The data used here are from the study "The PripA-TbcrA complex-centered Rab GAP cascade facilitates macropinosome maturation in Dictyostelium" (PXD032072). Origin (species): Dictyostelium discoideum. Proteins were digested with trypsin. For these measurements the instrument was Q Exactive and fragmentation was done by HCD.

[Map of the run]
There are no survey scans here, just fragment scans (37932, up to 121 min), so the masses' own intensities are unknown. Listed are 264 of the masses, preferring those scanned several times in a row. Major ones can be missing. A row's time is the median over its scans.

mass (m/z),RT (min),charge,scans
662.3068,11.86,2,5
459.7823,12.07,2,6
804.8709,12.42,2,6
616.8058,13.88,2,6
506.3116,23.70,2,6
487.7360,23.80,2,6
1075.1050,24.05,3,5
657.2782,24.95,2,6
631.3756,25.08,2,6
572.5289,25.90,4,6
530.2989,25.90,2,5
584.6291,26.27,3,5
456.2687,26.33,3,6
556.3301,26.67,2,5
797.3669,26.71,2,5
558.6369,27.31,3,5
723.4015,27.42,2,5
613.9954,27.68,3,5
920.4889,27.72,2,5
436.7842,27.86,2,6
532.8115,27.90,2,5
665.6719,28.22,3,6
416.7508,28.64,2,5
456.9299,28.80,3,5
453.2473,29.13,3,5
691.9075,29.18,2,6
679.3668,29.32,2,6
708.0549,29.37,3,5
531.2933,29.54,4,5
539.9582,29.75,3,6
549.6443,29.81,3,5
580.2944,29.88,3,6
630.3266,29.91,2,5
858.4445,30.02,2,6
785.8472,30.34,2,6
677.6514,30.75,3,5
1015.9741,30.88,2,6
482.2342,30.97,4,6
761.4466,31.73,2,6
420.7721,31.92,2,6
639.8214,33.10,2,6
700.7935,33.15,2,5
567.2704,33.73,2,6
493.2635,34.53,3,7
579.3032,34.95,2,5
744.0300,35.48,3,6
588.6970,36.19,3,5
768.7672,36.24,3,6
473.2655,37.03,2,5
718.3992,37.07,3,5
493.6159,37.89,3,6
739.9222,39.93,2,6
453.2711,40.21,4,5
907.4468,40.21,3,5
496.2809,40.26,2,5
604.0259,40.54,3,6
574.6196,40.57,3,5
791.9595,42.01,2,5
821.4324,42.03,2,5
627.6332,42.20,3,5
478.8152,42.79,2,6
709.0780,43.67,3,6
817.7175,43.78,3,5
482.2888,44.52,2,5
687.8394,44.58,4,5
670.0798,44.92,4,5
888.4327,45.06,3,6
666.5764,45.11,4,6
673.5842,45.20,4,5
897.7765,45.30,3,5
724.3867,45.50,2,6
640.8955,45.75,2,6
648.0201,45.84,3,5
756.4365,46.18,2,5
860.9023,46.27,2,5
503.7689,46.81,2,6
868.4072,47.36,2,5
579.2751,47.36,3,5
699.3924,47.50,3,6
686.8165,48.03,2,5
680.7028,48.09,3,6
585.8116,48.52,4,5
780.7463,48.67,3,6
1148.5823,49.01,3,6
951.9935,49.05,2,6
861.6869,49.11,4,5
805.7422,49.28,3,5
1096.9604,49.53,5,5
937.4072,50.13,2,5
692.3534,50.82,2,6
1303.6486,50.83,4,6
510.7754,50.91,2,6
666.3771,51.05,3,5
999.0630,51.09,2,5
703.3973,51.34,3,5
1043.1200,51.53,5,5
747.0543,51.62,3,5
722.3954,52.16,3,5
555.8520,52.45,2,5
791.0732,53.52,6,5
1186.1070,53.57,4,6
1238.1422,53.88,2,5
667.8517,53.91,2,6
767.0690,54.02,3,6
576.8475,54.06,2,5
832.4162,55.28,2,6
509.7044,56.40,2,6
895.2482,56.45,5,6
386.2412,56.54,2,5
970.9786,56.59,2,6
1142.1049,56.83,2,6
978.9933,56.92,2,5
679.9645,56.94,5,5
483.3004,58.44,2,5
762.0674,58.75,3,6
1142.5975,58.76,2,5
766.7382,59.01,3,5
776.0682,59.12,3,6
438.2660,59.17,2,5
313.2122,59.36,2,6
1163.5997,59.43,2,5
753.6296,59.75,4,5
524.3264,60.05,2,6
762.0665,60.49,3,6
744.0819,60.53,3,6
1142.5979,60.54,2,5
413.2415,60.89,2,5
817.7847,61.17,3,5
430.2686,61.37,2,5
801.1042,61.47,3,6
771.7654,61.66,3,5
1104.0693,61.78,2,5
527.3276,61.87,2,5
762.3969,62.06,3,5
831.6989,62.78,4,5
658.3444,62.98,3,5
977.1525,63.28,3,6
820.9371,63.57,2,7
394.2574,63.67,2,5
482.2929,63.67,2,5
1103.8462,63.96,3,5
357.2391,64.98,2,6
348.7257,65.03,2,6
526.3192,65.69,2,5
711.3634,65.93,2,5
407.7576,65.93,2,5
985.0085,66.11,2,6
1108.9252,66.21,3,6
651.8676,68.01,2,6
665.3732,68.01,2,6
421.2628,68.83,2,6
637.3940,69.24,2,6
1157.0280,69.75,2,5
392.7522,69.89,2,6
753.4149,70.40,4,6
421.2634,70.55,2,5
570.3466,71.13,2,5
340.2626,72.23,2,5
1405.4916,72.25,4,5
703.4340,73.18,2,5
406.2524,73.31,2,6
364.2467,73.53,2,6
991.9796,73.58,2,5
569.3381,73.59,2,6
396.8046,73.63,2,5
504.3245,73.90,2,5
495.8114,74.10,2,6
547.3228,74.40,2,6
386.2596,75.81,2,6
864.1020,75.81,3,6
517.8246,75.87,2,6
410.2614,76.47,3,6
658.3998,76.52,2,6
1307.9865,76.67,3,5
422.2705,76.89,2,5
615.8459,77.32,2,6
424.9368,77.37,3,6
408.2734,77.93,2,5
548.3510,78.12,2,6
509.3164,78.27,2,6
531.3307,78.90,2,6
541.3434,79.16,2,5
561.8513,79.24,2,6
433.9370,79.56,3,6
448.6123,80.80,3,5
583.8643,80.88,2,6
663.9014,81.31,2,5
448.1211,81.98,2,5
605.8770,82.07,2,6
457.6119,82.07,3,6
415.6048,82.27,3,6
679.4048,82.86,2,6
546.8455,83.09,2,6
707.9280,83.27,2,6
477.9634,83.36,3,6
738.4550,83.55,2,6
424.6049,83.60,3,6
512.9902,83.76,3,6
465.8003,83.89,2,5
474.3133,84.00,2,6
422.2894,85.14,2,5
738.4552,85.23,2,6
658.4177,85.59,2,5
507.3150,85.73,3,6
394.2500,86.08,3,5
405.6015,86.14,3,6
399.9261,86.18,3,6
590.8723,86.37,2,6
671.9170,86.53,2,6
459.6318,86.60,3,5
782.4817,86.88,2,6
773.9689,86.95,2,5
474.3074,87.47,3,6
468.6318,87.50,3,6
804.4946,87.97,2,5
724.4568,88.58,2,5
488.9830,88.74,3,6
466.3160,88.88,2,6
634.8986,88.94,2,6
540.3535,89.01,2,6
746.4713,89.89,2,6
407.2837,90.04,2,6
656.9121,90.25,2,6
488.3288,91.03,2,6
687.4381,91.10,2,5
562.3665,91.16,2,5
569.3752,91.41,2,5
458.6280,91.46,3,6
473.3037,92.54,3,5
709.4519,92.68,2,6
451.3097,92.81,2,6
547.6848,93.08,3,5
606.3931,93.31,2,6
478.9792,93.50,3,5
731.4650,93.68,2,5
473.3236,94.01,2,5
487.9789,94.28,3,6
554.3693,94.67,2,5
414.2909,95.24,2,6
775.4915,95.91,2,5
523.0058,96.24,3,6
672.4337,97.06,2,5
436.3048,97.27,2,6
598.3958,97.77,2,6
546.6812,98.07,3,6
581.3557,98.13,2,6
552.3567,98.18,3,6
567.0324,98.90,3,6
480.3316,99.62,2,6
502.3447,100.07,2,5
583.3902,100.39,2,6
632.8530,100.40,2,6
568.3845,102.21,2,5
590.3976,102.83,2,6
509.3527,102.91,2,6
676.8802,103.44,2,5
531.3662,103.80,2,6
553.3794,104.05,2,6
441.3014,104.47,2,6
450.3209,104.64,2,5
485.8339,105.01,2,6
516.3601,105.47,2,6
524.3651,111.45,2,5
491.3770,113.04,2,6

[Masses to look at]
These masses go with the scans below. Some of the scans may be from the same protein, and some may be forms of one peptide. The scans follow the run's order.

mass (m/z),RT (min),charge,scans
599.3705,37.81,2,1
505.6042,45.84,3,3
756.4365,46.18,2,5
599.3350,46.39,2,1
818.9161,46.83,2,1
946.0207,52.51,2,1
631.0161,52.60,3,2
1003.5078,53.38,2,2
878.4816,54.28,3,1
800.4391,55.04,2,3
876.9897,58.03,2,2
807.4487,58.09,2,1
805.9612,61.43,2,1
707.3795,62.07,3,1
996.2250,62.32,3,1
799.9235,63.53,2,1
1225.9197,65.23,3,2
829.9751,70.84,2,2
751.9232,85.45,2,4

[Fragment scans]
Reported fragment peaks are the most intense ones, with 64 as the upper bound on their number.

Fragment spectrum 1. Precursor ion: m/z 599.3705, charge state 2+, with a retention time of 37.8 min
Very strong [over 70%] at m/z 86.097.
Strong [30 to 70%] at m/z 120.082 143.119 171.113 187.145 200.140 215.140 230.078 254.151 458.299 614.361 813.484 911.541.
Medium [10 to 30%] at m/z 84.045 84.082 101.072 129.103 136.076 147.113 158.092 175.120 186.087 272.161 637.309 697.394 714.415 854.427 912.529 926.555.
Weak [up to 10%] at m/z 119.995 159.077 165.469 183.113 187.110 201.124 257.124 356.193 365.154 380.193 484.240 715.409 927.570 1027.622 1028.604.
Match: AVTLVQQPTLK
Estimated confidence: confident, 99%
Protein: GTP-binding nuclear protein Ran (ranA, P33519)
Identified fragments: 84.045: immonium Q-NH3, 84.082: immonium K-NH3, 86.097: immonium L/I, 101.072: immonium Q, 129.103: y1-H2O, 143.119: a2, 147.113: y1, 171.113: b2, 183.113: internal VT-H2O, 187.145: internal TL-CO, 201.124: internal VT, 215.140: internal TL, 254.151: b3-H2O, 257.124: internal QQ, 272.161: b3, 356.193: internal VQQ, 458.299: y4, 697.394: y6-NH3, 714.415: y6, 813.484: y7, 1027.622: y9

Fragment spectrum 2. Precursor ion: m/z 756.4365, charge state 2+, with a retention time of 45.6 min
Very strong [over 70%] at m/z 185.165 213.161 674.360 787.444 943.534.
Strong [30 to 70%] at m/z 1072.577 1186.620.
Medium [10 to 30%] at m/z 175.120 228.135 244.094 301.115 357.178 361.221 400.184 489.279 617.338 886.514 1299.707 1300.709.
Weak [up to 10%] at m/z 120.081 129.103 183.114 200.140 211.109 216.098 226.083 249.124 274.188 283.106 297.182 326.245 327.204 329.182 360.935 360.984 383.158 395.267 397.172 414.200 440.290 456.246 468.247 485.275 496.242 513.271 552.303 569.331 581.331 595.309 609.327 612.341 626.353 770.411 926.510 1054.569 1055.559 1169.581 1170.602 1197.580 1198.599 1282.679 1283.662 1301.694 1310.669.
Match: LVINEGVLGQQSVR
Estimated confidence: confident, 99%
Protein: Protein pkiA (pkiA, Q23921)
Identified fragments: 175.120: y1, 185.165: a2, 200.140: internal IN-CO, 213.161: b2, 216.098: internal QS, 226.083: internal NE-H2O, 228.135: internal IN, 244.094: internal NE, 274.188: y2, 283.106: internal NEG-H2O, 301.115: internal NEG, 326.245: b3, 327.204: internal VIN, 357.178: internal INE, 361.221: y3, 400.184: internal NEGV, 414.200: internal INEG, 440.290: b4, 456.246: internal VINE, 489.279: y4, 552.303: b5-NH3, 569.331: b5, 609.327: b6-NH3, 617.338: y5, 626.353: b6, 674.360: y6, 770.411: y7-NH3, 787.444: y7, 886.514: y8, 926.510: y9-NH3, 943.534: y9, 1054.569: y10-H2O, 1055.559: y10-NH3, 1072.577: y10, 1186.620: y11, 1282.679: y12-NH3, 1299.707: y12, 1300.709: y12 iso1

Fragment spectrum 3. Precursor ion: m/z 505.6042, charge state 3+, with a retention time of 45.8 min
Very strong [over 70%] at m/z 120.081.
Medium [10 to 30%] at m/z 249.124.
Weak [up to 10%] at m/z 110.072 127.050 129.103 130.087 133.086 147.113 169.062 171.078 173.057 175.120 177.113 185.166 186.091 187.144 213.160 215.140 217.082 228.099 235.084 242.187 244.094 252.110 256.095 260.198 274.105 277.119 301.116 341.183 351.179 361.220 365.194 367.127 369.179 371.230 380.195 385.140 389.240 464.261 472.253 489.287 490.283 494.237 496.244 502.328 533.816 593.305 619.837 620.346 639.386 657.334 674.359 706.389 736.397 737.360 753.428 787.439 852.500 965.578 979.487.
Match: FEGDTLVNHIELK
Estimated confidence: leaning, 75%
Identified fragments: 110.072: immonium H, 120.081: immonium F, 129.103: y1-H2O, 130.087: y1-NH3, 147.113: y1, 173.057: internal GD, 185.166: internal LV-CO, 187.144: internal TL-CO, 213.160: internal LV, 215.140: internal TL, 217.082: internal DT, 242.187: y2-H2O, 249.124: a2, 252.110: internal NH, 256.095: internal GDT-H2O, 260.198: y2, 274.105: internal GDT, 277.119: b2, 351.179: internal VNH, 365.194: internal NHI, 371.230: y3-H2O, 380.195: internal HIE, 389.240: y3, 464.261: internal LVNH, 494.237: internal NHIE, 502.328: y4, 533.816: y9^2+, 619.837: y11^2+, 639.386: y5, 736.397: y6-NH3, 753.428: y6, 852.500: y7, 965.578: y8

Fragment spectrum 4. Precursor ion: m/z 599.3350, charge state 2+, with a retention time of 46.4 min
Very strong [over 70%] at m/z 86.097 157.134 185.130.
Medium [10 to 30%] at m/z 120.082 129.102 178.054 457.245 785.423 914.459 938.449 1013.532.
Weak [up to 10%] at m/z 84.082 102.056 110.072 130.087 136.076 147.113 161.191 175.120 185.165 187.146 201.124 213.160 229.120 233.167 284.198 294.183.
Match: ALVEGTGIYFK
Estimated confidence: confident, 99%
Protein: Uncharacterized protein (DDB_G0283783, Q54QL3)
Identified fragments: 84.082: immonium K-NH3, 86.097: immonium L/I, 102.056: immonium E, 120.082: immonium F, 129.102: y1-H2O, 130.087: y1-NH3, 136.076: immonium Y, 147.113: y1, 157.134: a2, 185.130: b2, 185.165: internal LV-CO, 201.124: internal VE-CO, 213.160: internal LV, 229.120: internal VE, 284.198: b3, 294.183: y2, 457.245: y3, 785.423: y7, 914.459: y8, 1013.532: y9

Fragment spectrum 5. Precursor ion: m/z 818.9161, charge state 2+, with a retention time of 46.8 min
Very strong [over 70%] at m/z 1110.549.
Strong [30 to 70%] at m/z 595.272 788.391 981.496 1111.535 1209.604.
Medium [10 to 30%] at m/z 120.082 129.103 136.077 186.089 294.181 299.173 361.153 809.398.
Match: IGQEVEATTLGDEFK
Estimated confidence: confident, 99%
Protein: Small ribosomal subunit protein eS6 (rps6, Q54UU3)
Identified fragments: 120.082: immonium F, 129.103: y1-H2O, 186.089: internal GQ, 294.181: y2, 299.173: b3, 595.272: y5, 809.398: y7, 981.496: y9, 1110.549: y10, 1209.604: y11

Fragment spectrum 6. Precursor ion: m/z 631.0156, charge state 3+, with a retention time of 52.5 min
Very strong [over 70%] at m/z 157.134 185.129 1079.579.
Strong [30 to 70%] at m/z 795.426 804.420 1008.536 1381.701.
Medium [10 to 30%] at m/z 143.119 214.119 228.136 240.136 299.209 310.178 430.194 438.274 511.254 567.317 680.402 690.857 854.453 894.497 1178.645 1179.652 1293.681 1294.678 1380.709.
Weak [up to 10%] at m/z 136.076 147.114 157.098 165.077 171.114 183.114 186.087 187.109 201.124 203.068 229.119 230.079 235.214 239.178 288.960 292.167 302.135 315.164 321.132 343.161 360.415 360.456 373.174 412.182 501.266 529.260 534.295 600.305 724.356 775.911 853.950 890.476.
Match: LAVGGLSDVANVDLEKYK
Estimated confidence: confident, 99%
Protein: Protein pkiA (pkiA, Q23921)
Identified fragments: 136.076: immonium Y, 143.119: internal AV-CO, 147.114: y1, 157.098: internal VG, 157.134: a2, 171.114: internal AV, 183.114: internal LS-H2O, 185.129: b2, 186.087: internal AN, 201.124: internal LS, 203.068: internal SD, 214.119: internal NV, 228.136: internal AVG, 229.119: internal DL, 292.167: y2-H2O, 302.135: internal SDV, 310.178: y2, 373.174: internal GLSD, 438.274: y3, 534.295: internal LEKY, 567.317: y4, 680.402: y5, 690.857: y12^2+, 775.911: y14^2+, 795.426: y6, 804.420: y15^2+, 853.950: y16^2+, 854.453: y16^2+ iso1, 894.497: y7, 1008.536: y8, 1079.579: y9, 1178.645: y10, 1179.652: y10 iso1, 1293.681: y11, 1294.678: y11 iso1, 1380.709: y12, 1381.701: y12 iso1

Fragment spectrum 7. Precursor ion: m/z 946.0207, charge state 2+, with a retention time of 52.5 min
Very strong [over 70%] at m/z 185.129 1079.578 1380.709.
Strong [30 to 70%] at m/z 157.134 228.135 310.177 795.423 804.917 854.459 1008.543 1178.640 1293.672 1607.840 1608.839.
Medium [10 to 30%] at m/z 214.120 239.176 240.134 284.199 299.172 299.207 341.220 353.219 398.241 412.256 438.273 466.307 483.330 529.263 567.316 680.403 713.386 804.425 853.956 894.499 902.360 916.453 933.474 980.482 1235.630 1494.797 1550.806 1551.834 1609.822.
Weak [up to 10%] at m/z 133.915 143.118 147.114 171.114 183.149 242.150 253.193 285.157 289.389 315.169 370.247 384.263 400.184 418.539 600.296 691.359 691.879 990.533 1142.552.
Same neutral mass as scan 6, in a different charge state and at about the same time. The peaks in common include that scan's y7, y8, y9, y10, y11, y12, y15^2+ and y16^2+.
Match: LAVGGLSDVANVDLEKYK
Estimated confidence: confident, 99%
Protein: Protein pkiA (pkiA, Q23921)
Identified fragments: 143.118: internal AV-CO, 147.114: y1, 157.134: a2, 171.114: internal AV, 185.129: b2, 214.120: internal NV, 228.135: internal AVG, 284.199: b3, 285.157: internal VAN, 310.177: y2, 315.169: internal GGLS, 341.220: b4, 370.247: a5, 398.241: b5, 400.184: internal DVAN, 438.273: y3, 567.316: y4, 680.403: y5, 713.386: b8, 795.423: y6, 804.425: y15^2+, 853.956: y16^2+, 854.459: y16^2+ iso1, 894.499: y7, 990.533: y8-H2O, 1008.543: y8, 1079.578: y9, 1178.640: y10, 1293.672: y11, 1380.709: y12, 1550.806: y14, 1607.840: y15, 1608.839: y15 iso1

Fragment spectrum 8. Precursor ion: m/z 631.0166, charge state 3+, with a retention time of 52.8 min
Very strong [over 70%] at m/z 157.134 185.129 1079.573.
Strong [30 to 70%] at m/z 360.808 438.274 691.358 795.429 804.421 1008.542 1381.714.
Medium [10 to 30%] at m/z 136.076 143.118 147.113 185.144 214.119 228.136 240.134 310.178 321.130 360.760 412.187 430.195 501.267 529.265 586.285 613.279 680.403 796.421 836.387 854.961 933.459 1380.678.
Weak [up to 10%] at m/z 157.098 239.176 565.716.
Same neutral mass as scan 7, in a different charge state and at about the same time. Recurring here: scan 7's y1, y2, y3, y5, y6, y8, y9 and y15^2+.
Match: LAVGGLSDVANVDLEKYK
Estimated confidence: confident, 99%
Protein: Protein pkiA (pkiA, Q23921)
Identified fragments: 136.076: immonium Y, 147.113: y1, 157.098: internal VG, 157.134: a2, 185.129: b2, 214.119: internal NV, 228.136: internal AVG, 310.178: y2, 438.274: y3, 680.403: y5, 795.429: y6, 804.421: y15^2+, 1008.542: y8, 1079.573: y9

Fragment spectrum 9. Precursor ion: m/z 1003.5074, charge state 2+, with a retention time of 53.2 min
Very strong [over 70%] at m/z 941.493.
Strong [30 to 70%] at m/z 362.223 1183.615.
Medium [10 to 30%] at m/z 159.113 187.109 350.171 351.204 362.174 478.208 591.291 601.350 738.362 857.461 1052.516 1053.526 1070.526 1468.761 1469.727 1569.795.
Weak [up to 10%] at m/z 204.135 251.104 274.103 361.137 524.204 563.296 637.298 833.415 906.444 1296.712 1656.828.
Match: SVYSTGDLLEPQDHIFGK
Estimated confidence: confident, 99%
Protein: Uncharacterized protein DDB_G0275161 (DDB_G0275161, Q86I43)
Identified fragments: 159.113: a2, 187.109: b2, 204.135: y2, 251.104: internal YS, 274.103: internal TGD, 350.171: b3, 351.204: y3, 361.137: internal STGD, 478.208: internal PQDH, 591.291: internal PQDHI, 601.350: y5, 738.362: internal PQDHIF, 941.493: y8, 1052.516: y9-H2O, 1053.526: y9-H2O iso1, 1070.526: y9, 1183.615: y10, 1296.712: y11, 1468.761: y13, 1569.795: y14, 1656.828: y15

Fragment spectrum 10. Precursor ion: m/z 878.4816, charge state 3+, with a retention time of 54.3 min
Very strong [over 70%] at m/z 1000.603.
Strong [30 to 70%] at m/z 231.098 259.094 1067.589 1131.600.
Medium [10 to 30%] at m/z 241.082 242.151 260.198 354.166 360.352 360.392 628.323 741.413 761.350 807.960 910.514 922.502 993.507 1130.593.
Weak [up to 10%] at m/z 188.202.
Match: EEIQSLDGFHQHVLPTGTGTIILK
Estimated confidence: fairly confident, 90%
Protein: Uncharacterized protein (DDB_G0277489, Q76NU7)
Identified fragments: 231.098: a2, 241.082: b2-H2O, 242.151: internal IQ, 259.094: b2, 260.198: y2, 354.166: b3-H2O, 807.960: y15^2+, 1000.603: y10, 1067.589: y20^2+, 1131.600: y21^2+

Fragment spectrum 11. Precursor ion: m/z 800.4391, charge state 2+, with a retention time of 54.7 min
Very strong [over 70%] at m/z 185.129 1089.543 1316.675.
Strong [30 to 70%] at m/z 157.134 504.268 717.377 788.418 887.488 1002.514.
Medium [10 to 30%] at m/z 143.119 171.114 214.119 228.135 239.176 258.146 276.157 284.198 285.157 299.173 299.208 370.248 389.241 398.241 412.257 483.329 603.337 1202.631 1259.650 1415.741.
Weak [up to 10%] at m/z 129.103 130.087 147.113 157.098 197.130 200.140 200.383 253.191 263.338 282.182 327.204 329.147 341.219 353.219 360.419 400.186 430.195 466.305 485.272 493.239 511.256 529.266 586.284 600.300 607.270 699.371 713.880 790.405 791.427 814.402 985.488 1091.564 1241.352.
Against scan 6, this peptide measures about 291.16 Da lighter. Recurring here: scan 6's b2 and y1. Shifted by that mass: scan 6's y4 to 276.157 (y2 here), y5 to 389.241 (y3 here), y6 to 504.268 (y4 here), y7 to 603.337 (y5 here), y8 to 717.377 (y6 here).
Match: LAVGGLSDVANVDLEK
Estimated confidence: confident, 99%
Protein: Protein pkiA (pkiA, Q23921)
Identified fragments: 129.103: y1-H2O, 130.087: y1-NH3, 143.119: internal AV-CO, 147.113: y1, 157.098: internal VG, 157.134: a2, 171.114: internal AV, 185.129: b2, 214.119: internal NV, 228.135: internal AVG, 258.146: y2-H2O, 276.157: y2, 284.198: b3, 285.157: internal VAN, 327.204: internal VGGL, 329.147: internal NVD, 341.219: b4, 370.248: a5, 389.241: y3, 398.241: b5, 400.186: internal DVAN, 504.268: y4, 603.337: y5, 699.371: y6-H2O, 717.377: y6, 788.418: y7, 791.427: precursor-H2O^2+, 887.488: y8, 985.488: y9-NH3, 1002.514: y9, 1089.543: y10, 1202.631: y11, 1259.650: y12, 1316.675: y13, 1415.741: y14

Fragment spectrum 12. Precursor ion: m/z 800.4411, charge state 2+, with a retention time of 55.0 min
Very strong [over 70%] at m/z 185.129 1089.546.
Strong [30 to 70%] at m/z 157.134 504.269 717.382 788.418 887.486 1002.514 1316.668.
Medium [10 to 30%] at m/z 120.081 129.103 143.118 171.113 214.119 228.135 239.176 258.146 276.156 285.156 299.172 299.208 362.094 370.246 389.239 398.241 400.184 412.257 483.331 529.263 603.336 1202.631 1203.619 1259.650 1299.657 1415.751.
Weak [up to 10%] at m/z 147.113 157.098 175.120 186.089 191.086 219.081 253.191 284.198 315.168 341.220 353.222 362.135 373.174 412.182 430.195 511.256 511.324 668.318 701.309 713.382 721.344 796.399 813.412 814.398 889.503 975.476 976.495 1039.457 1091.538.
The same precursor as scan 11 and at about the same time. The peaks in common include scan 11's y7, y8, y9, y10, y11, y12, y13 and y14.
Match: LAVGGLSDVANVDLEK
Estimated confidence: confident, 99%
Protein: Protein pkiA (pkiA, Q23921)
Identified fragments: 129.103: y1-H2O, 143.118: internal AV-CO, 147.113: y1, 157.098: internal VG, 157.134: a2, 171.113: internal AV, 185.129: b2, 186.089: internal AN, 214.119: internal NV, 228.135: internal AVG, 258.146: y2-H2O, 276.156: y2, 284.198: b3, 285.156: internal VAN, 315.168: internal GGLS, 341.220: b4, 370.246: a5, 373.174: internal GLSD, 389.239: y3, 398.241: b5, 400.184: internal DVAN, 483.331: a6, 504.269: y4, 511.324: b6, 603.336: y5, 713.382: b8, 717.382: y6, 788.418: y7, 887.486: y8, 1002.514: y9, 1089.546: y10, 1202.631: y11, 1259.650: y12, 1299.657: y13-NH3, 1316.668: y13, 1415.751: y14

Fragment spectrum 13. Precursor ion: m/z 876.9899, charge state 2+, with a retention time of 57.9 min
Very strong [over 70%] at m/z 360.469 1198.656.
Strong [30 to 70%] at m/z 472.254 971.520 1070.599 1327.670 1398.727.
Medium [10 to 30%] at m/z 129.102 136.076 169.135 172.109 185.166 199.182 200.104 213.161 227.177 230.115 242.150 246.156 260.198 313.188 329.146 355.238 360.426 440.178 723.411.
Match: ILQAEGAVFTSYNVLK
Estimated confidence: confident, 99%
Protein: Monothiol glutaredoxin-5, mitochondrial (grx5, Q555C8)
Identified fragments: 129.102: y1-H2O, 136.076: immonium Y, 172.109: internal QA-CO, 185.166: internal VL-CO, 199.182: a2, 200.104: internal QA, 213.161: internal VL, 227.177: b2, 242.150: internal LQ, 260.198: y2, 313.188: internal LQA, 329.146: internal QAE, 355.238: b3, 723.411: y6, 971.520: y8, 1070.599: y9, 1198.656: y11, 1327.670: y12, 1398.727: y13

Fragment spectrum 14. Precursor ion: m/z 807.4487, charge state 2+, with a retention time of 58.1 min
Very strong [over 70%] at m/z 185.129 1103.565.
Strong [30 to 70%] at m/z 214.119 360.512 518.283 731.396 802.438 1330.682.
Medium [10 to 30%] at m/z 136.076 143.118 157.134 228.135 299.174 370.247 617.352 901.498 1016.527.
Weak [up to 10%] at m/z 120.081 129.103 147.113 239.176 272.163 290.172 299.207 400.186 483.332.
Relative to scan 12, this peptide measures about 14.02 Da heavier. Recurring here: that scan's b2 and y1. Moved by the same mass: scan 12's y2 to 290.172, y4 to 518.283, y5 to 617.352, y6 to 731.396, y7 to 802.438.
Match: LAVGGLSDVANVDLE[Methyl]K
Estimated confidence: fairly confident, 90%
Protein: Protein pkiA (pkiA, Q23921)
Identified fragments: 129.103: y1-H2O, 147.113: y1, 157.134: a2, 185.129: b2, 214.119: internal NV, 228.135: internal AVG, 272.163: y2-H2O, 290.172: y2, 400.186: internal DVAN, 518.283: y4, 617.352: y5, 731.396: y6, 802.438: y7, 901.498: y8, 1016.527: y9, 1103.565: y10, 1330.682: y13

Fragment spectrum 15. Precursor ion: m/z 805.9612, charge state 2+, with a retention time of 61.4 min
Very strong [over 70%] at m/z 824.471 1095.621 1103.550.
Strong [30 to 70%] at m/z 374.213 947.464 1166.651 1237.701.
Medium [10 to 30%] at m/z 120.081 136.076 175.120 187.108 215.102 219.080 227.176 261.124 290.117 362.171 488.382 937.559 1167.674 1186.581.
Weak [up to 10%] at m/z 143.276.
Match: LIM[Oxidation]AAGTIPYILYR
Estimated confidence: confident, 99%
Protein: Transmembrane protein 208 homolog (tmem208, Q54UB0)
Identified fragments: 136.076: immonium Y, 175.120: y1, 219.080: internal M[Oxidation]A, 227.176: b2, 261.124: internal PY, 290.117: internal M[Oxidation]AA, 374.213: b3, 824.471: y6, 937.559: y7, 1095.621: y9, 1166.651: y10, 1237.701: y11

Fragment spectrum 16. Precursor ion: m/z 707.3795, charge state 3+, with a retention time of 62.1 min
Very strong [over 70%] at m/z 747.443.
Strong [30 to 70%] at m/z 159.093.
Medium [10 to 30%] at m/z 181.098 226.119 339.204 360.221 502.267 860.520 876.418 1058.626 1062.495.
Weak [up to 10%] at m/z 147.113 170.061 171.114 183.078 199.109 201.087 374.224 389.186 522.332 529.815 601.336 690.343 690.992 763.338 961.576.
Match: EAVKEFGDWPTIPQLYVK
Estimated confidence: fairly confident, 90%
Protein: Monothiol glutaredoxin-5, mitochondrial (grx5, Q555C8)
Identified fragments: 147.113: y1, 159.093: immonium W, 171.114: internal AV, 181.098: internal PT-H2O, 183.078: b2-H2O, 199.109: internal PT, 201.087: b2, 226.119: internal PQ, 339.204: internal IPQ, 374.224: y6^2+, 502.267: internal PQLY, 522.332: y4, 529.815: y9^2+, 601.336: internal PQLYV, 747.443: y6, 860.520: y7, 876.418: b8, 961.576: y8, 1058.626: y9, 1062.495: b9

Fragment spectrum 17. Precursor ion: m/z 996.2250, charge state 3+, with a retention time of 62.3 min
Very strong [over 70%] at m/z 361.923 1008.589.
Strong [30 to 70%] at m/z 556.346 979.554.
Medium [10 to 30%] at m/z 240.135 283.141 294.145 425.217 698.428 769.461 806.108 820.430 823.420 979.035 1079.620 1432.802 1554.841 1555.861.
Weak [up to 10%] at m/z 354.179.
Match: KLSIPDIDLSSLGSGAPAGGAAPAAAAAPAAVAK
Estimated confidence: tentative, 60%
Protein: Uncharacterized protein (DDB_G0274407, Q86KA1), if the peptide is right
Identified fragments: 240.135: internal APA, 283.141: internal PAGG, 354.179: internal PAGGA, 425.217: internal PAGGAA, 556.346: y6, 698.428: y8, 769.461: y9, 1008.589: y12, 1079.620: y13, 1432.802: y18, 1554.841: b16

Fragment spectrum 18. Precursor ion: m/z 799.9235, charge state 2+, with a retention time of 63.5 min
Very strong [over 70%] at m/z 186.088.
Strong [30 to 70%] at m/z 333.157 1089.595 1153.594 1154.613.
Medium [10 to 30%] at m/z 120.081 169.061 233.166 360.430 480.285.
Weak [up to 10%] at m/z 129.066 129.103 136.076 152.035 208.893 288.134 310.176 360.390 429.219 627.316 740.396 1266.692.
Match: GQFIGGADILM[Oxidation]GLYK
Estimated confidence: confident, 99%
Protein: Monothiol glutaredoxin-5, mitochondrial (grx5, Q555C8)
Identified fragments: 120.081: immonium F, 129.066: internal GA, 129.103: y1-H2O, 136.076: immonium Y, 169.061: b2-NH3, 186.088: b2, 310.176: y2, 333.157: b3, 429.219: b4-NH3, 480.285: y4, 627.316: y5, 740.396: y6, 1089.595: y11-CH4SO, 1153.594: y11, 1266.692: y12

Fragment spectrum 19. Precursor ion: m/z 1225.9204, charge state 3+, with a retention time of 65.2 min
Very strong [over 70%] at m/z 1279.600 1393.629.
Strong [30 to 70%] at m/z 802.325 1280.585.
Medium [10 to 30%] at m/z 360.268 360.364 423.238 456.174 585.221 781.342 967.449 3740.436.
Match: [Acetyl]-SEQSEQAEQAESPIHTVYLINPTNSVENDTFR
Estimated confidence: tentative, 60%
Protein: Uncharacterized protein (DDB_G0277489, Q76NU7), if the peptide is right
Identified fragments: 423.238: y3, 456.174: b4-H2O, 585.221: b5-H2O, 781.342: y6, 802.325: b7, 967.449: y8, 1279.600: y11, 1393.629: y12

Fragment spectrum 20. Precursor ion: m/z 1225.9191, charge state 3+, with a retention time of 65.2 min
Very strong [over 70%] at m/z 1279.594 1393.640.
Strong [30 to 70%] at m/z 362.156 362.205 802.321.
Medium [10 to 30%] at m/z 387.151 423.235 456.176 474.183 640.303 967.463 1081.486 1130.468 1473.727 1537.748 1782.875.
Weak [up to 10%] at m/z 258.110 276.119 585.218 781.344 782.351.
Match: [Acetyl]-SEQSEQAEQAESPIHTVYLINPTNSVENDTFR
Estimated confidence: fairly confident, 90%
Protein: Uncharacterized protein (DDB_G0277489, Q76NU7)
Identified fragments: 258.110: internal EQ, 387.151: b3, 423.235: y3, 456.176: b4-H2O, 474.183: b4, 585.218: b5-H2O, 640.303: y11^2+, 781.344: y6, 782.351: y6 iso1, 802.321: b7, 967.463: y8, 1081.486: y9, 1130.468: b10, 1279.594: y11, 1393.640: y12, 1782.875: y15

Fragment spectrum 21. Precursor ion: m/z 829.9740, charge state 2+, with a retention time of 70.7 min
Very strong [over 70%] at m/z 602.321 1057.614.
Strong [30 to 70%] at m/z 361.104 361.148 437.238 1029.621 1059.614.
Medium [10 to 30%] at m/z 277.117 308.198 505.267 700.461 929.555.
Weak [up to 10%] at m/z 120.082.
Match: RFGLLLTQQPPLEF
Estimated confidence: fairly confident, 90%
Protein: H/ACA ribonucleoprotein complex subunit 3 (nop10, Q54J26)
Identified fragments: 120.082: immonium F, 277.117: y2-H2O, 308.198: internal PPL, 437.238: internal PPLE, 505.267: y4, 602.321: y5, 700.461: b6, 929.555: b8, 1029.621: a9, 1057.614: b9

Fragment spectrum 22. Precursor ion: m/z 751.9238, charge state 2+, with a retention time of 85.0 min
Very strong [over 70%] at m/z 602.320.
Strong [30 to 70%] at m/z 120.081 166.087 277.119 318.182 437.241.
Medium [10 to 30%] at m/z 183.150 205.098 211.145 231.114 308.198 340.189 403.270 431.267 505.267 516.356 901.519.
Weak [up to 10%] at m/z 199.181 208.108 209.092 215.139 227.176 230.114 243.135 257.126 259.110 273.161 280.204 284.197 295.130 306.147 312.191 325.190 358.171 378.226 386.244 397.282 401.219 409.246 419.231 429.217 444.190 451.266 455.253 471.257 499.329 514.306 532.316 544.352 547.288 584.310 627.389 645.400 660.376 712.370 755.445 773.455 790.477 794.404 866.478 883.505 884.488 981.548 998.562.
Compared with scan 21, the neutral mass is about 156.10 Da lighter. The peaks in common include scan 21's y4 and y5. Moved by the same mass: that scan's b6 to 544.352 (b5 here), b8 to 773.455 (b7 here), b9 to 901.519 (b8 here).
Match: FGLLLTQQPPLEF
Estimated confidence: confident, 99%
Protein: H/ACA ribonucleoprotein complex subunit 3 (nop10, Q54J26)
Identified fragments: 120.081: immonium F, 166.087: y1, 183.150: internal PL-CO, 199.181: internal LL-CO, 205.098: b2, 211.145: internal PL, 215.139: internal LT, 227.176: internal LL, 230.114: internal TQ, 243.135: internal LE, 257.126: internal QQ, 277.119: y2-H2O, 284.197: internal GLL, 295.130: y2, 308.198: internal PPL, 318.182: b3, 340.189: internal PLE, 358.171: internal TQQ, 397.282: internal GLLL, 403.270: a4, 431.267: b4, 437.241: internal PPLE, 471.257: internal LTQQ, 505.267: y4, 516.356: a5, 544.352: b5, 584.310: y5-H2O, 602.320: y5, 627.389: b6-H2O, 645.400: b6, 712.370: y6-H2O, 755.445: b7-H2O, 773.455: b7, 883.505: b8-H2O, 884.488: b8-NH3, 901.519: b8, 981.548: b9-NH3, 998.562: b9

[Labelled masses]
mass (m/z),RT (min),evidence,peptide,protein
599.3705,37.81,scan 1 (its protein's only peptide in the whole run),AVTLVQQPTLK,ranA (rests on one peptide)
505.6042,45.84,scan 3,FEGDTLVNHIELK (uncertain),-
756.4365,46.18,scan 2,LVINEGVLGQQSVR,pkiA
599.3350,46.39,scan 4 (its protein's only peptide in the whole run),ALVEGTGIYFK,Uncharacterized protein (Q54QL3) (rests on one peptide)
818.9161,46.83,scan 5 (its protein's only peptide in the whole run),IGQEVEATTLGDEFK,rps6 (rests on one peptide)
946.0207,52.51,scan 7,LAVGGLSDVANVDLEKYK,pkiA
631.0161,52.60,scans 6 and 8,LAVGGLSDVANVDLEKYK,pkiA
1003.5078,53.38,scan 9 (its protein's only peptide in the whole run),SVYSTGDLLEPQDHIFGK,DDB_G0275161 (rests on one peptide)
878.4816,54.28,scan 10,EEIQSLDGFHQHVLPTGTGTIILK,Uncharacterized protein (Q76NU7)
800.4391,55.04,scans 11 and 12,LAVGGLSDVANVDLEK,pkiA
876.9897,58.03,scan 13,ILQAEGAVFTSYNVLK,grx5
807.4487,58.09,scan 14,LAVGGLSDVANVDLE[Methyl]K,pkiA
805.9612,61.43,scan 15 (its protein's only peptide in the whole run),LIM[Oxidation]AAGTIPYILYR,tmem208 (rests on one peptide)
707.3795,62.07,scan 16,EAVKEFGDWPTIPQLYVK,grx5
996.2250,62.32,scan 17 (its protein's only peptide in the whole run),KLSIPDIDLSSLGSGAPAGGAAPAAAAAPAAVAK (uncertain),"Uncharacterized protein (Q86KA1), if the peptide is right (rests on one peptide)"
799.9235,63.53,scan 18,GQFIGGADILM[Oxidation]GLYK,grx5
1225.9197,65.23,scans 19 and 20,[Acetyl]-SEQSEQAEQAESPIHTVYLINPTNSVENDTFR,Uncharacterized protein (Q76NU7)
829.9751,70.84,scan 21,RFGLLLTQQPPLEF,nop10
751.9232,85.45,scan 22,FGLLLTQQPPLEF,nop10

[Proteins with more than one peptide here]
- Scans 2, 6, 7, 8, 11, 12 and 14: 3 peptides of Protein pkiA (pkiA, Q23921). These scans cover residues 56-73 and 97-110 of its 127 residues.
- Scans 10 and 20: 2 peptides of Uncharacterized protein (DDB_G0277489, Q76NU7). These scans cover residues 2-33 and 94-117 of its 132 residues. Scan 19 may belong here too.
- Scans 13, 16 and 18: 3 peptides of Monothiol glutaredoxin-5, mitochondrial (grx5, Q555C8). These scans cover residues 72-87 and 93-125 of its 143 residues.
- Scans 21 and 22: 2 peptides of H/ACA ribonucleoprotein complex subunit 3 (nop10, Q54J26). These scans cover residues 51-64 of its 64 residues.